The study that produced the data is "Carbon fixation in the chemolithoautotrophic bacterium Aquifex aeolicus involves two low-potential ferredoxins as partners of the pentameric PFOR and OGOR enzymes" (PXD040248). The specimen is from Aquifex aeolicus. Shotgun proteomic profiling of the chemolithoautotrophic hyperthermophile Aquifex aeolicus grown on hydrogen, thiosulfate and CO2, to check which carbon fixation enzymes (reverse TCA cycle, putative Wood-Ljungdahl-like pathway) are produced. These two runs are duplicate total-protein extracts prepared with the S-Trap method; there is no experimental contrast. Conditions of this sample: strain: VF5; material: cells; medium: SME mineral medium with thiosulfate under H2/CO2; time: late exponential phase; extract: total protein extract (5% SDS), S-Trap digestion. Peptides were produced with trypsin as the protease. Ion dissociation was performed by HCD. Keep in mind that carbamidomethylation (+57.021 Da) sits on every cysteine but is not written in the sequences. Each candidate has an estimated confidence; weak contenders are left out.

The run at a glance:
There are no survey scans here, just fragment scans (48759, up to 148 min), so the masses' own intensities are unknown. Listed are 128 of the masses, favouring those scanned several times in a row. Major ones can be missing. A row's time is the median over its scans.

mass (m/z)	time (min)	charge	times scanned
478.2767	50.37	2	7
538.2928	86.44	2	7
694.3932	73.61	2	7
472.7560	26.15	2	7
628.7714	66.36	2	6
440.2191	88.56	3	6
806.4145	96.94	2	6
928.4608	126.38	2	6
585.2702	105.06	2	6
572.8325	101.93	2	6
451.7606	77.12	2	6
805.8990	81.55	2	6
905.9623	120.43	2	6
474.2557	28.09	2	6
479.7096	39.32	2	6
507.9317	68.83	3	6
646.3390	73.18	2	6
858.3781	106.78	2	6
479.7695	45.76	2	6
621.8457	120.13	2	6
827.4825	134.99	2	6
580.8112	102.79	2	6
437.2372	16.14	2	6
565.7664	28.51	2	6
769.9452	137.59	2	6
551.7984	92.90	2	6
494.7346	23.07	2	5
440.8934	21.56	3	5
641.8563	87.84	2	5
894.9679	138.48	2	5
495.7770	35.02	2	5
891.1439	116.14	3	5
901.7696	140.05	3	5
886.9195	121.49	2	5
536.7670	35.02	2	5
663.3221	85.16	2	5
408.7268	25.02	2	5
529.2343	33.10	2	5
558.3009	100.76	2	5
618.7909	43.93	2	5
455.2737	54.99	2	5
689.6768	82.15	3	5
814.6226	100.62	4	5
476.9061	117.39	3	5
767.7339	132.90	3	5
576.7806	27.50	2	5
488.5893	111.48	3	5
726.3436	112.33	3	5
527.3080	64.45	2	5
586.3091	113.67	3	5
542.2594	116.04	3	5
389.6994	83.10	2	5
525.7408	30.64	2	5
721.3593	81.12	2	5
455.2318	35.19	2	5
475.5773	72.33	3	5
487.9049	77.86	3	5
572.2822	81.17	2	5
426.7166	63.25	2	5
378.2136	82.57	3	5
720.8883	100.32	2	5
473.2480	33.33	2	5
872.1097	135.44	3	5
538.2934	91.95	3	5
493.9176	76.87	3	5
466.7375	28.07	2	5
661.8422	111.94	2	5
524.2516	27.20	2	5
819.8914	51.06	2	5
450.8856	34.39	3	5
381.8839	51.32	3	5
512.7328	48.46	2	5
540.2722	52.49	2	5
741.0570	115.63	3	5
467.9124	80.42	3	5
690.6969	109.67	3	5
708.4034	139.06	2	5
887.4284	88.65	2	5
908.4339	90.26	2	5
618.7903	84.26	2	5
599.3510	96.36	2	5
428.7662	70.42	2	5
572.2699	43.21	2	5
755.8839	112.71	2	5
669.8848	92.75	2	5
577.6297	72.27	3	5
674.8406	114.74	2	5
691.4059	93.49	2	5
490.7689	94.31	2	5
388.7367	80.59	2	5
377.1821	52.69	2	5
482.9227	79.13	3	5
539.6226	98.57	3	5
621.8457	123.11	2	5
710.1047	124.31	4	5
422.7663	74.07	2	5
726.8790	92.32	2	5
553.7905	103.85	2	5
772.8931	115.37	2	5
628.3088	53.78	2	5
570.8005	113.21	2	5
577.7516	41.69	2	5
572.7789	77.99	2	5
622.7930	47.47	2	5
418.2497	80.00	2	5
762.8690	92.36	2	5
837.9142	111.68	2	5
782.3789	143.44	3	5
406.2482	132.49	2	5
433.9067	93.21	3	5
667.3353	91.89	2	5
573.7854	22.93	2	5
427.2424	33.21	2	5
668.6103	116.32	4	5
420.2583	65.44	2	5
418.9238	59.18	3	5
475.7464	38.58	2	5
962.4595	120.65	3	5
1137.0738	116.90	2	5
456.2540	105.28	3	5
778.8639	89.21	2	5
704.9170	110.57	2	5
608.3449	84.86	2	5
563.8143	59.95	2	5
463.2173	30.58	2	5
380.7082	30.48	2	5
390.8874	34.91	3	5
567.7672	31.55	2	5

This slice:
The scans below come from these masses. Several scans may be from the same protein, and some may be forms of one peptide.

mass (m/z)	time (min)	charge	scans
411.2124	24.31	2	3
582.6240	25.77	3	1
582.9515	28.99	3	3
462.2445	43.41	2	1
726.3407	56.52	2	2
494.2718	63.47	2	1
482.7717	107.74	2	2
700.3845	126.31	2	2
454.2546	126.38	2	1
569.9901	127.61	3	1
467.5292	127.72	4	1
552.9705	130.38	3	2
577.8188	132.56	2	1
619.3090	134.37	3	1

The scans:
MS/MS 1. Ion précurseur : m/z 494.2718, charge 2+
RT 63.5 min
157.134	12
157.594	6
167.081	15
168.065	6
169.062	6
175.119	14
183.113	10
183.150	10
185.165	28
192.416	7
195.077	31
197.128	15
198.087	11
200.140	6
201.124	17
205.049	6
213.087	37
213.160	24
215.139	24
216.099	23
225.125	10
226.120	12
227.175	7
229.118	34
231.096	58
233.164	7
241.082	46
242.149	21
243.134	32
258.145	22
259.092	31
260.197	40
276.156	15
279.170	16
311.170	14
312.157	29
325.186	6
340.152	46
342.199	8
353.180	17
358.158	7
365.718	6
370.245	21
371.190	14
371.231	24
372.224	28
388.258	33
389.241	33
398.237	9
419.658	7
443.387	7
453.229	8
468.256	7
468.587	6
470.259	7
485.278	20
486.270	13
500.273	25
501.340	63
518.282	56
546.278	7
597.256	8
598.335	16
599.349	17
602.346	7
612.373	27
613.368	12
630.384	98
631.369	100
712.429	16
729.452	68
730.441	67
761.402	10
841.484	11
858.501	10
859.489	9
Rank 1: EEVEIQLK (very strong, 99%)
Fragment ions: 231.096 [a(2)] | 241.082 [b(2)-H2O] | 259.092 [b(2)] | 260.197 [y(2)] | 340.152 [b(3)-H2O] | 353.180 [int EIQ-H2O] | 358.158 [b(3)] | 370.245 [y(3)-H2O] | 371.190 [int EIQ] | 371.231 [y(3)-NH3] | 388.258 [y(3)] | 470.259 [int VEIQ] | 501.340 [y(4)] | 612.373 [y(5)-H2O] | 630.384 [y(5)] | 712.429 [y(6)-NH3] | 729.452 [y(6)] | 858.501 [y(7)]
Further peaks fit a co-eluting peptide: EEVLELEK/2 at m/z 494.76, with 276.156 [y(2)] | 389.241 [y(3)] | 518.282 [y(4)] | 631.369 [y(5)] | 730.441 [y(6)]

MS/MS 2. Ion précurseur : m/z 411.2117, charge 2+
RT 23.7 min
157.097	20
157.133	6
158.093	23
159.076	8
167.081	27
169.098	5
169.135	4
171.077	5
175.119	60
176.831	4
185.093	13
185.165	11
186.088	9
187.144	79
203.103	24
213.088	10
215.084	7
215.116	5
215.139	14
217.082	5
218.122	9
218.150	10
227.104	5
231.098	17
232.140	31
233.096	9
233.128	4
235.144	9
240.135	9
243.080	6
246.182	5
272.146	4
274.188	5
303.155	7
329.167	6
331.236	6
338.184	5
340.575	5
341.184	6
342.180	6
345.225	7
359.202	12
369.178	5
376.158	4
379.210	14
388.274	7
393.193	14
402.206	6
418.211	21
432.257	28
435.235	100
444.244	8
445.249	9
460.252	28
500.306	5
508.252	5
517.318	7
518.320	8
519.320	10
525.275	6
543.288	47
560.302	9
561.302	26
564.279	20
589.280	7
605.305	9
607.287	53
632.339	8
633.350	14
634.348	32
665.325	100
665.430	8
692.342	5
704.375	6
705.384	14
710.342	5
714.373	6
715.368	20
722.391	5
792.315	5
Rank 1: GVTEPYR (very strong, 99%)
Fragment ions: 157.097 [b(2)] | 158.093 [y(1)-NH3] | 175.119 [y(1)] | 240.135 [b(3)-H2O] | 338.184 [y(2)] | 369.178 [b(4)-H2O] | 402.206 [precursor-H2O^2] | 418.211 [y(3)-NH3] | 435.235 [y(3)] | 564.279 [y(4)] | 665.325 [y(5)]

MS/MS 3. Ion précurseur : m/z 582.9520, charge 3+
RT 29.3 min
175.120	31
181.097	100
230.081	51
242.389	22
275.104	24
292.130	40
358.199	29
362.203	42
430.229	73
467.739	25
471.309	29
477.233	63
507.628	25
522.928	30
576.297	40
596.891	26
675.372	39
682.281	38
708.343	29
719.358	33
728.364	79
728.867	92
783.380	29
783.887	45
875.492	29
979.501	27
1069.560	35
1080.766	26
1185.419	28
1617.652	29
Rank 1: YQGGSNAGHTVVVN[Deamidated]SQK (strong, 90%)
Fragment ions: 275.104 [b(2)-NH3] | 292.130 [b(2)] | 362.203 [y(3)] | 477.233 [y(4)] | 576.297 [y(5)] | 675.372 [y(6)] | 719.358 [y(15)-H2O^2] | 728.364 [y(15)^2] | 728.867 [y(15)^2 iso1] | 783.380 [y(16)-H2O^2] | 783.887 [y(16)-NH3^2] | 875.492 [y(8)] | 1069.560 [y(10)]

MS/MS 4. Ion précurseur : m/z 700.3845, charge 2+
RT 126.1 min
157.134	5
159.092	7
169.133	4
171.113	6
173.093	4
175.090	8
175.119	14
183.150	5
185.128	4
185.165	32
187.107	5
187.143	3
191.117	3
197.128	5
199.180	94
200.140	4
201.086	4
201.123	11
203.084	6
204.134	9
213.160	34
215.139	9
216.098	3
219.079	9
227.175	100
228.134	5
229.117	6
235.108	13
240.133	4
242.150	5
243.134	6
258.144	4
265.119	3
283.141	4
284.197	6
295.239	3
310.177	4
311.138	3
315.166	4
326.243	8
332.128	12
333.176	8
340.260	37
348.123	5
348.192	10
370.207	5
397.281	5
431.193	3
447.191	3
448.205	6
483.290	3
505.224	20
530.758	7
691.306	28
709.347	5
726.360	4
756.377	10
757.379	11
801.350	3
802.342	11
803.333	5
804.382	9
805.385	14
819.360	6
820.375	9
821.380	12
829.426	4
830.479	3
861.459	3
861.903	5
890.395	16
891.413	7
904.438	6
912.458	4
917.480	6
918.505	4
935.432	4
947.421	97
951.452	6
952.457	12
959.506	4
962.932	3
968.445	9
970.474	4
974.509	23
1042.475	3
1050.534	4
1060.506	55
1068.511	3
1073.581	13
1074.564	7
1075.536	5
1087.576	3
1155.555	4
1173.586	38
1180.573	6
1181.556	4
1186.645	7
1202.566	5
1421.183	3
Rank 1: LIILGAQWGDEGK (very strong, 99%)
Fragment ions: 159.092 [Imm-W] | 171.113 [int LG] | 187.107 [y(2)-NH3] | 199.180 [a(2)] | 204.134 [y(2)] | 227.175 [b(2)] | 242.150 [int LGA] | 284.197 [int ILG] | 315.166 [y(3)-H2O] | 333.176 [y(3)] | 340.260 [b(3)] | 370.207 [int LGAQ] | 397.281 [int IILG] | 448.205 [y(4)] | 505.224 [y(5)] | 530.758 [y(10)^2] | 691.306 [y(6)] | 801.350 [y(7)-H2O] | 802.342 [y(7)-NH3] | 819.360 [y(7)] | 890.395 [y(8)] | 947.421 [y(9)] | 1060.506 [y(10)] | 1173.586 [y(11)]

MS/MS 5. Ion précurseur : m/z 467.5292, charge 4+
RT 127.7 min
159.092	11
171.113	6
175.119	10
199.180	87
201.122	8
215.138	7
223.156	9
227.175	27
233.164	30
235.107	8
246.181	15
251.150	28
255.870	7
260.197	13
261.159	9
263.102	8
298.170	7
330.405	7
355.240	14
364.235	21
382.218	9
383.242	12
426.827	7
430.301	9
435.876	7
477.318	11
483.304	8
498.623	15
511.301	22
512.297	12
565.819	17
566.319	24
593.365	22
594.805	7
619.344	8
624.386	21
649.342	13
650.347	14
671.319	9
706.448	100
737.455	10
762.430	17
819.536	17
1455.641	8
Rank 1: FILHLLPTGILHEHVK (very strong, 99%)
Fragment ions: 233.164 [a(2)] | 246.181 [y(2)] | 261.159 [b(2)] | 364.235 [int ILH] | 383.242 [y(3)] | 477.318 [int ILHL] | 483.304 [a(4)] | 498.623 [y(13)^3] | 511.301 [b(4)] | 565.819 [y(10)^2] | 624.386 [b(5)] | 649.342 [y(5)] | 762.430 [y(6)]
Further peaks fit a co-eluting peptide: LILYGLLK/2 at m/z 466.81, with 227.175 [b(2)] | 260.197 [y(2)] | 430.301 [y(4)] | 593.365 [y(5)] | 706.448 [y(6)] | 819.536 [y(7)]

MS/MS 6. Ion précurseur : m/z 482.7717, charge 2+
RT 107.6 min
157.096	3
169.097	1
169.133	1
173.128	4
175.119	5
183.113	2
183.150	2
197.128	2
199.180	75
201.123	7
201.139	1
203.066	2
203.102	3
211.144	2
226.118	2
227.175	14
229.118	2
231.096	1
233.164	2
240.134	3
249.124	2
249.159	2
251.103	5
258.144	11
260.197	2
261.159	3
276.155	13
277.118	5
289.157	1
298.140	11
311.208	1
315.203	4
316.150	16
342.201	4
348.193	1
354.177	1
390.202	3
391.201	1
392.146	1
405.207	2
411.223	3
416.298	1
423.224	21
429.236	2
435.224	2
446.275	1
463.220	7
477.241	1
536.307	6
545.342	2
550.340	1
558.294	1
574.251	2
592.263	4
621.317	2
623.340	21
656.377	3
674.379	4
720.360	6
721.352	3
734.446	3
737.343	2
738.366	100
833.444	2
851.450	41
Rank 1: LLDSLFEK (very strong, 99%)
Fragment ions: 173.128 [int SL-CO] | 183.113 [int SL-H2O] | 199.180 [a(2)] | 201.123 [int SL] | 203.066 [int DS] | 227.175 [b(2)] | 229.118 [int LD] | 233.164 [int LF-CO] | 249.124 [int FE-CO] | 258.144 [y(2)-H2O] | 261.159 [int LF] | 276.155 [y(2)] | 277.118 [int FE] | 298.140 [int LDS-H2O] | 316.150 [int LDS] | 342.201 [b(3)] | 348.193 [int SLF] | 390.202 [int LFE] | 411.223 [b(4)-H2O] | 423.224 [y(3)] | 429.236 [b(4)] | 463.220 [int DSLF] | 536.307 [y(4)] | 623.340 [y(5)] | 720.360 [y(6)-H2O] | 738.366 [y(6)] | 833.444 [y(7)-H2O] | 851.450 [y(7)]

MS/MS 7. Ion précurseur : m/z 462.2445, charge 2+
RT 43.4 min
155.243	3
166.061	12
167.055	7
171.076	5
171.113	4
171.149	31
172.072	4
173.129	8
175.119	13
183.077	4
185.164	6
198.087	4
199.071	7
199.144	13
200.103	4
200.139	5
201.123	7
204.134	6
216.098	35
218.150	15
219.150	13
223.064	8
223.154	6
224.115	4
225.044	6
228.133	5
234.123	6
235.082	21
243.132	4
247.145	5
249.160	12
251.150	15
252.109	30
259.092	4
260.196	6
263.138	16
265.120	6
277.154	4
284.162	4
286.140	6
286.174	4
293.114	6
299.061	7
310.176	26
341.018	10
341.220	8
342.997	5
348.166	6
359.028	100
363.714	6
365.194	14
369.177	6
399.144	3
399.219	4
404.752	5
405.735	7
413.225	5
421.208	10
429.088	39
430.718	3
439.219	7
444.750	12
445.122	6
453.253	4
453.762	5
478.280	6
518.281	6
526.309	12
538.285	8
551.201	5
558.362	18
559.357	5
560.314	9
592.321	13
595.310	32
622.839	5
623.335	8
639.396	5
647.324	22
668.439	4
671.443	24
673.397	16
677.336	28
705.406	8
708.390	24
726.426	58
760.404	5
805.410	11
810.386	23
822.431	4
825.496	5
Rank 1: TNLGVEYK (very strong, 99%)
Fragment ions: 198.087 [b(2)-H2O] | 199.071 [b(2)-NH3] | 216.098 [b(2)] | 310.176 [y(2)] | 369.177 [b(4)-NH3] | 421.208 [y(3)-H2O] | 439.219 [y(3)] | 538.285 [y(4)] | 595.310 [y(5)] | 708.390 [y(6)] | 805.410 [y(7)-NH3] | 822.431 [y(7)]
Further peaks fit a co-eluting peptide: NHILNLAK/2 at m/z 461.78, with 218.150 [y(2)] | 252.109 [b(2)] | 365.194 [b(3)] | 478.280 [b(4)] | 558.362 [y(5)] | 592.321 [b(5)] | 671.443 [y(6)] | 705.406 [b(6)]

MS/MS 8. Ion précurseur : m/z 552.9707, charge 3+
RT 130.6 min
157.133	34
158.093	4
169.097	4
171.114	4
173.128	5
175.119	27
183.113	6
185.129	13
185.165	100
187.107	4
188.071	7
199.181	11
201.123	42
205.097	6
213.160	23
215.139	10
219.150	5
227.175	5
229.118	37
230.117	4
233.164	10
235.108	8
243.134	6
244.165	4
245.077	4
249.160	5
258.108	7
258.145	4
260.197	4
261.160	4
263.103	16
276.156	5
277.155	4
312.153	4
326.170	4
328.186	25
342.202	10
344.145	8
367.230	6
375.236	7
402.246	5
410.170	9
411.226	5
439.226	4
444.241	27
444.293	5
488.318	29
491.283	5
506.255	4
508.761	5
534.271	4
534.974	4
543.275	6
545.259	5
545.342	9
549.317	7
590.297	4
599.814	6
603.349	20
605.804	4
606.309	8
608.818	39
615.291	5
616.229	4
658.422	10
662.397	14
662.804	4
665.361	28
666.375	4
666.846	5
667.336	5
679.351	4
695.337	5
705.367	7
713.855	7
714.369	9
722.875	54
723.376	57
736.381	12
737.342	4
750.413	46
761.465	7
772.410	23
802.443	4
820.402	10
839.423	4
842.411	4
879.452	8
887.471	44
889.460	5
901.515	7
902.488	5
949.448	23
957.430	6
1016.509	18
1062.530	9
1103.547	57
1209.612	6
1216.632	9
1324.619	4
Rank 1: IVDLLSEHFDITVR (very strong, 99%)
Fragment ions: 158.093 [y(1)-NH3] | 173.128 [int LS-CO] | 175.119 [y(1)] | 183.113 [int LS-H2O] | 185.165 [a(2)] | 199.181 [int LL-CO] | 201.123 [int LS] | 213.160 [b(2)] | 215.139 [int IT] | 227.175 [int LL] | 229.118 [int DL] | 235.108 [int FD-CO] | 263.103 [int FD] | 328.186 [b(3)] | 342.202 [int DLL] | 375.236 [y(3)] | 444.241 [y(7)^2] | 488.318 [y(4)] | 508.761 [y(8)^2] | 543.275 [y(9)-H2O^2] | 599.814 [y(10)-H2O^2] | 603.349 [y(5)] | 608.818 [y(10)^2] | 665.361 [y(11)^2] | 714.369 [y(12)-NH3^2] | 722.875 [y(12)^2] | 723.376 [y(12)^2 iso1] | 750.413 [y(6)] | 772.410 [y(13)^2] | 887.471 [y(7)] | 1016.509 [y(8)] | 1103.547 [y(9)] | 1216.632 [y(10)]

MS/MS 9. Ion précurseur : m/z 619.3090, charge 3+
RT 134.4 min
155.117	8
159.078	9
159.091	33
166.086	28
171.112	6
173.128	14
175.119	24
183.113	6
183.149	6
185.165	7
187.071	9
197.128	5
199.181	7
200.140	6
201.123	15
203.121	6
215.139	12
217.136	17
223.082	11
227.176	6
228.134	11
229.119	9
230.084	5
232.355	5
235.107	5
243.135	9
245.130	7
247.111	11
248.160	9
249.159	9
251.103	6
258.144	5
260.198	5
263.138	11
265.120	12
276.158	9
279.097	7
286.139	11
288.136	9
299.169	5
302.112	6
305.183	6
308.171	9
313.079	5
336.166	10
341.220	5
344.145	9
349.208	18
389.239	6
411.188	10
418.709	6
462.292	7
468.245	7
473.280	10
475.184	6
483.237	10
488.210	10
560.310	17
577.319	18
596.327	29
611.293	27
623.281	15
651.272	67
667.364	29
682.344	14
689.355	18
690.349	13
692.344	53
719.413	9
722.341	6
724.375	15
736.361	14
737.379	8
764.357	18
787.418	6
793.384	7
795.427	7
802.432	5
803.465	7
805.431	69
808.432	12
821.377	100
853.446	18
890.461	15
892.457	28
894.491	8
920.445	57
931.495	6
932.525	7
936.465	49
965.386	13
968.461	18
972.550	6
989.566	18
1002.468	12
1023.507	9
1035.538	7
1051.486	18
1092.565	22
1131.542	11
Rank 1: RDESYIGVMIDDLTTK (very strong, 99%)
Fragment ions: 248.160 [y(2)] | 288.136 [int GVM] | 344.145 [int IDD] | 349.208 [y(3)] | 462.292 [y(4)] | 475.184 [int MIDD] | 488.210 [b(4)] | 577.319 [y(5)] | 623.281 [a(5)] | 651.272 [b(5)] | 692.344 [y(6)] | 736.361 [a(6)] | 764.357 [b(6)] | 787.418 [y(7)-H2O] | 793.384 [a(7)] | 805.431 [y(7)] | 821.377 [b(7)] | 892.457 [a(8)] | 920.445 [b(8)] | 936.465 [y(8)] | 1035.538 [y(9)] | 1051.486 [b(9)] | 1092.565 [y(10)]
Further peaks fit a co-eluting peptide: MHDGFTFEVLDVYTGK/3 at m/z 620.29, with 305.183 [y(3)] | 468.245 [y(4)] | 682.344 [y(6)] | 795.427 [y(7)] | 894.491 [y(8)] | 965.386 [b(8)]

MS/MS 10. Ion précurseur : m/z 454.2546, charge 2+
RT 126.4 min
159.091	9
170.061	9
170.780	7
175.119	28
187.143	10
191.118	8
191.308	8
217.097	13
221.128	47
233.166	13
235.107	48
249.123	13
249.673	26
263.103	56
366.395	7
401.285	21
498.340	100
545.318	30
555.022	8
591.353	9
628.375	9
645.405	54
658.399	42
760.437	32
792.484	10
Rank 1: FDFPLIR (very strong, 99%)
Fragment ions: 175.119 [y(1)] | 235.107 [a(2)] | 249.673 [y(4)^2] | 263.103 [b(2)] | 401.285 [y(3)] | 498.340 [y(4)] | 628.375 [y(5)-NH3] | 645.405 [y(5)] | 760.437 [y(6)]

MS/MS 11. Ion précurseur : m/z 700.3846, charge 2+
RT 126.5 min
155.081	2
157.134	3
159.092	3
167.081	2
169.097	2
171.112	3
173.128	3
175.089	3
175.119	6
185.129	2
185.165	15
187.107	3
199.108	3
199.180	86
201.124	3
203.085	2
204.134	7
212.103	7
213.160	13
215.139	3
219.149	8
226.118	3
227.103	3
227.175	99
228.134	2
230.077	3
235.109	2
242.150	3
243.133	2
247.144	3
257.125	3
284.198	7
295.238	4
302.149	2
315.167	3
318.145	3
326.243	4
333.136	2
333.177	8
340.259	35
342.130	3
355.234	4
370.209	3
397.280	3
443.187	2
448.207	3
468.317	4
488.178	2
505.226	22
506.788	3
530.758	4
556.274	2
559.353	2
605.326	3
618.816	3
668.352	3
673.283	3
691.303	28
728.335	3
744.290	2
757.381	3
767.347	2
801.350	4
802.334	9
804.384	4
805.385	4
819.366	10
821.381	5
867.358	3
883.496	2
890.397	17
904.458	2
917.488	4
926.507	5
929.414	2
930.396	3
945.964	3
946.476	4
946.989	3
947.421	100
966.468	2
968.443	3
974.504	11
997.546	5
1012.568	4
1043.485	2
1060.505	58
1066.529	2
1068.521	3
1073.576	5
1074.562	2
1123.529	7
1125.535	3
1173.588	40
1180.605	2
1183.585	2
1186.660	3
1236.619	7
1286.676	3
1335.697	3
Same precursor as scan 4 and at about the same time. Shared peaks include scan 4's y(5), y(6), y(7), y(8), y(9), y(10), y(10)^2 and y(11).
Rank 1: LIILGAQWGDEGK (very strong, 99%)
Fragment ions: 159.092 [Imm-W] | 171.112 [int LG] | 187.107 [y(2)-NH3] | 199.180 [a(2)] | 204.134 [y(2)] | 227.175 [b(2)] | 242.150 [int LGA] | 257.125 [int GAQ] | 284.198 [int ILG] | 315.167 [y(3)-H2O] | 333.177 [y(3)] | 340.259 [b(3)] | 355.234 [int ILGA] | 370.209 [int LGAQ] | 397.280 [int IILG] | 448.207 [y(4)] | 488.178 [int WGDE] | 505.226 [y(5)] | 530.758 [y(10)^2] | 691.303 [y(6)] | 801.350 [y(7)-H2O] | 802.334 [y(7)-NH3] | 819.366 [y(7)] | 890.397 [y(8)] | 929.414 [y(9)-H2O] | 930.396 [y(9)-NH3] | 947.421 [y(9)] | 1043.485 [y(10)-NH3] | 1060.505 [y(10)] | 1173.588 [y(11)] | 1236.619 [b(12)-NH3] | 1286.676 [y(12)]

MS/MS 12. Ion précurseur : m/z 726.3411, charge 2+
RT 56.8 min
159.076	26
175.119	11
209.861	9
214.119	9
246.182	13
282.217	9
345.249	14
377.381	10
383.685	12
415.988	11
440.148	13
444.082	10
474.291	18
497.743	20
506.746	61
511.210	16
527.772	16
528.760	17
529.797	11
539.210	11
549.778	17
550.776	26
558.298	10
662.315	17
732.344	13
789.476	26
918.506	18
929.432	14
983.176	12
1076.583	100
Rank 1: not identified

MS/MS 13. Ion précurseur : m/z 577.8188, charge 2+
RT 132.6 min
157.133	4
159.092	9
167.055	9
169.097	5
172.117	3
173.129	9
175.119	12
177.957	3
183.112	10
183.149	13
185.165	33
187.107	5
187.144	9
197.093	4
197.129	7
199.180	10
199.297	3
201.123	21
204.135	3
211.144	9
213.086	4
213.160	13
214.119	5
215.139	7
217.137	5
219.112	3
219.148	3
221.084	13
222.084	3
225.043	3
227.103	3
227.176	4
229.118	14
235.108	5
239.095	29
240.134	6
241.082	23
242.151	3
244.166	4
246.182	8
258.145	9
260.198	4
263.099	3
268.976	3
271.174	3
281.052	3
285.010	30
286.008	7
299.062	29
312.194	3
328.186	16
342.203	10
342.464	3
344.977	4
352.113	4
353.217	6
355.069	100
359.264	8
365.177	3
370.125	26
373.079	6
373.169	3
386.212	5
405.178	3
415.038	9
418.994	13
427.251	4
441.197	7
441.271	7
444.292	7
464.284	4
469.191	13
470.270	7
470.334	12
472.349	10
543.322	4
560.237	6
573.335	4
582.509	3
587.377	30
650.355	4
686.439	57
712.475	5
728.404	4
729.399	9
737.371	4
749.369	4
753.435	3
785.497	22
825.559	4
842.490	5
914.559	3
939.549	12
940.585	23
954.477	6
Rank 1: [Gln->pyro-Glu]-QEEVVDIIVK (very strong, 99%)
Fragment ions: 213.086 [a(2)] | 241.082 [b(2)] | 246.182 [y(2)] | 328.186 [int EVV] | 342.203 [int DII] | 352.113 [b(3)-H2O] | 359.264 [y(3)] | 370.125 [b(3)] | 441.197 [a(4)] | 441.271 [int VDII] | 469.191 [b(4)] | 472.349 [y(4)] | 587.377 [y(5)] | 686.439 [y(6)] | 914.559 [y(8)]

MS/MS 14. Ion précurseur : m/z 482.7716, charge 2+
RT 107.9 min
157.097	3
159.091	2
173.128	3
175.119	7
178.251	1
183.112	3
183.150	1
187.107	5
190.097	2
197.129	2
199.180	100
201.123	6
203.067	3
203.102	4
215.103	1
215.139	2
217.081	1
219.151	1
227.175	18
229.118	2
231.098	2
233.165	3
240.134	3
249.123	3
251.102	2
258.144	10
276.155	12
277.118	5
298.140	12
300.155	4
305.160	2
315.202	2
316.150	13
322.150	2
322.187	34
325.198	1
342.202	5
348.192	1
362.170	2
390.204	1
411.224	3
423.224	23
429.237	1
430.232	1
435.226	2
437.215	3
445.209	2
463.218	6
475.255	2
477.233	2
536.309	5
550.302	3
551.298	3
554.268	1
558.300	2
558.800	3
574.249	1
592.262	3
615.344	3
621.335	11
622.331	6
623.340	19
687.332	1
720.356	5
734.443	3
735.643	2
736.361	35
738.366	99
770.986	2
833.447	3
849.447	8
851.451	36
Same precursor as scan 6 and at about the same time. Shared peaks include that scan's b(3), b(4), y(2), y(3), y(4), y(5), y(6) and y(7).
Rank 1: LLDSLFEK (very strong, 99%)
Fragment ions: 173.128 [int SL-CO] | 183.112 [int SL-H2O] | 199.180 [a(2)] | 201.123 [int SL] | 203.067 [int DS] | 227.175 [b(2)] | 229.118 [int LD] | 249.123 [int FE-CO] | 258.144 [y(2)-H2O] | 276.155 [y(2)] | 277.118 [int FE] | 298.140 [int LDS-H2O] | 316.150 [int LDS] | 342.202 [b(3)] | 348.192 [int SLF] | 390.204 [int LFE] | 411.224 [b(4)-H2O] | 423.224 [y(3)] | 429.237 [b(4)] | 463.218 [int DSLF] | 477.233 [int SLFE] | 536.309 [y(4)] | 623.340 [y(5)] | 720.356 [y(6)-H2O] | 738.366 [y(6)] | 833.447 [y(7)-H2O] | 851.451 [y(7)]

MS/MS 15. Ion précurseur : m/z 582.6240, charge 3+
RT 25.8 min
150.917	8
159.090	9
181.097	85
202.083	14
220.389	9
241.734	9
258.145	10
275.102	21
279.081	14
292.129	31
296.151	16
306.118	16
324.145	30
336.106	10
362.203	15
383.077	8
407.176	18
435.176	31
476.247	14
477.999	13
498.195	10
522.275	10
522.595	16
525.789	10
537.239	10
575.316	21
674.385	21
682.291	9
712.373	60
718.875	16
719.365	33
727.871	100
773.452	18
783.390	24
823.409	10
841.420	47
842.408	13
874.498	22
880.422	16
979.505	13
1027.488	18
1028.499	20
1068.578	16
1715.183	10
Against scan 3, the neutral mass is about 0.98 Da lighter. Shared peaks include that scan's b(2) and y(3). Shifted by that mass: scan 3's y(4) to 476.247, y(5) to 575.316, y(6) to 674.385, y(8) to 874.498, y(10) to 1068.578.
Rank 1: YQGGSNAGHTVVVNSQK (very strong, 99%)
Fragment ions: 202.083 [int SN] | 258.145 [y(2)-NH3] | 275.102 [b(2)-NH3] | 292.129 [b(2)] | 362.203 [y(3)] | 476.247 [y(4)] | 525.789 [y(10)-H2O^2] | 575.316 [y(5)] | 674.385 [y(6)] | 727.871 [y(15)^2] | 773.452 [y(7)] | 783.390 [y(16)-NH3^2] | 874.498 [y(8)] | 1068.578 [y(10)]

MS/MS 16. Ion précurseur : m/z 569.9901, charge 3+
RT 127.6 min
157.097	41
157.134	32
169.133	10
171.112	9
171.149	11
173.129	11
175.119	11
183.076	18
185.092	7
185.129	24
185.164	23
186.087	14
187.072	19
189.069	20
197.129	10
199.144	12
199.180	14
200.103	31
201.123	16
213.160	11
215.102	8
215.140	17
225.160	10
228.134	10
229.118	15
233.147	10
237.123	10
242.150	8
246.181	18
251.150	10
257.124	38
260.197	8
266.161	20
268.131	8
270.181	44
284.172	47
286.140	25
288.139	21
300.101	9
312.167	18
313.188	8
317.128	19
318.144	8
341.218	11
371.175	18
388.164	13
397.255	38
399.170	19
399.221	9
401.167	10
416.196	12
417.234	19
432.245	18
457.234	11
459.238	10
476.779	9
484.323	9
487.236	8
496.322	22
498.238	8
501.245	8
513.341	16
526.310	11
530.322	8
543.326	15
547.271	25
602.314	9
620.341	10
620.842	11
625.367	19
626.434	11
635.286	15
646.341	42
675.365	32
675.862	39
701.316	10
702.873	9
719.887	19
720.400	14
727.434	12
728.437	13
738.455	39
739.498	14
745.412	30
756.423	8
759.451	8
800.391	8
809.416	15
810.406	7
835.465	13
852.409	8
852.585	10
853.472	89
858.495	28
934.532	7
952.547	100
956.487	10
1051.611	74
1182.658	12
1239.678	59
Rank 1: GVIAQGMVVDLEVLHK (strong, 90%)
Fragment ions: 157.097 [b(2)] | 257.124 [int AQG] | 266.161 [y(2)-H2O] | 270.181 [b(3)] | 284.172 [y(2)] | 288.139 [int GMV] | 313.188 [y(5)^2] | 317.128 [int QGM] | 341.218 [b(4)] | 388.164 [int AQGM] | 397.255 [y(3)] | 416.196 [int QGMV] | 476.779 [y(8)^2] | 496.322 [y(4)] | 526.310 [y(9)^2] | 620.341 [y(11)^2] | 620.842 [y(11)^2 iso1] | 625.367 [y(5)] | 675.365 [y(12)-H2O^2] | 675.862 [y(12)-NH3^2] | 719.887 [y(13)^2] | 738.455 [y(6)] | 835.465 [y(7)-H2O] | 853.472 [y(7)] | 934.532 [y(8)-H2O] | 952.547 [y(8)] | 1051.611 [y(9)] | 1182.658 [y(10)] | 1239.678 [y(11)]

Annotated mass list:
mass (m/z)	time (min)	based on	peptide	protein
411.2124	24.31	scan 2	GVTEPYR	mnmG
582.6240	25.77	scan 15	YQGGSNAGHTVVVNSQK	purA
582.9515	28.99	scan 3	YQGGSNAGHTVVVN[Deamidated]SQK	purA
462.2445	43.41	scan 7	TNLGVEYK	mnmG
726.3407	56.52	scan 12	unassigned	-
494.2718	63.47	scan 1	EEVEIQLK	mnmG
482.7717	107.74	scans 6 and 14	LLDSLFEK	purA
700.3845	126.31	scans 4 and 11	LIILGAQWGDEGK	purA
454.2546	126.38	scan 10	FDFPLIR	mnmG
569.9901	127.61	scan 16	GVIAQGMVVDLEVLHK	purA
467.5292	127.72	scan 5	FILHLLPTGILHEHVK	purA
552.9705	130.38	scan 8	IVDLLSEHFDITVR	purA
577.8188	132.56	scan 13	[Gln->pyro-Glu]-QEEVVDIIVK	mnmG
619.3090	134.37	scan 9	RDESYIGVMIDDLTTK	mnmG

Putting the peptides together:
- Scans 1, 2, 7, 9, 10 and 13: 6 peptides of tRNA uridine 5-carboxymethylaminomethyl modification enzyme MnmG (mnmG, O66962). These scans cover residues 123-132, 141-148, 191-197, 412-434 and 534-541 of its 617 residues.
- Scans 3, 4, 5, 6, 8, 11, 14, 15 and 16: 6 peptides of Adenylosuccinate synthetase (purA, O67321). These scans cover residues 4-16, 19-81 and 112-119 of its 432 residues.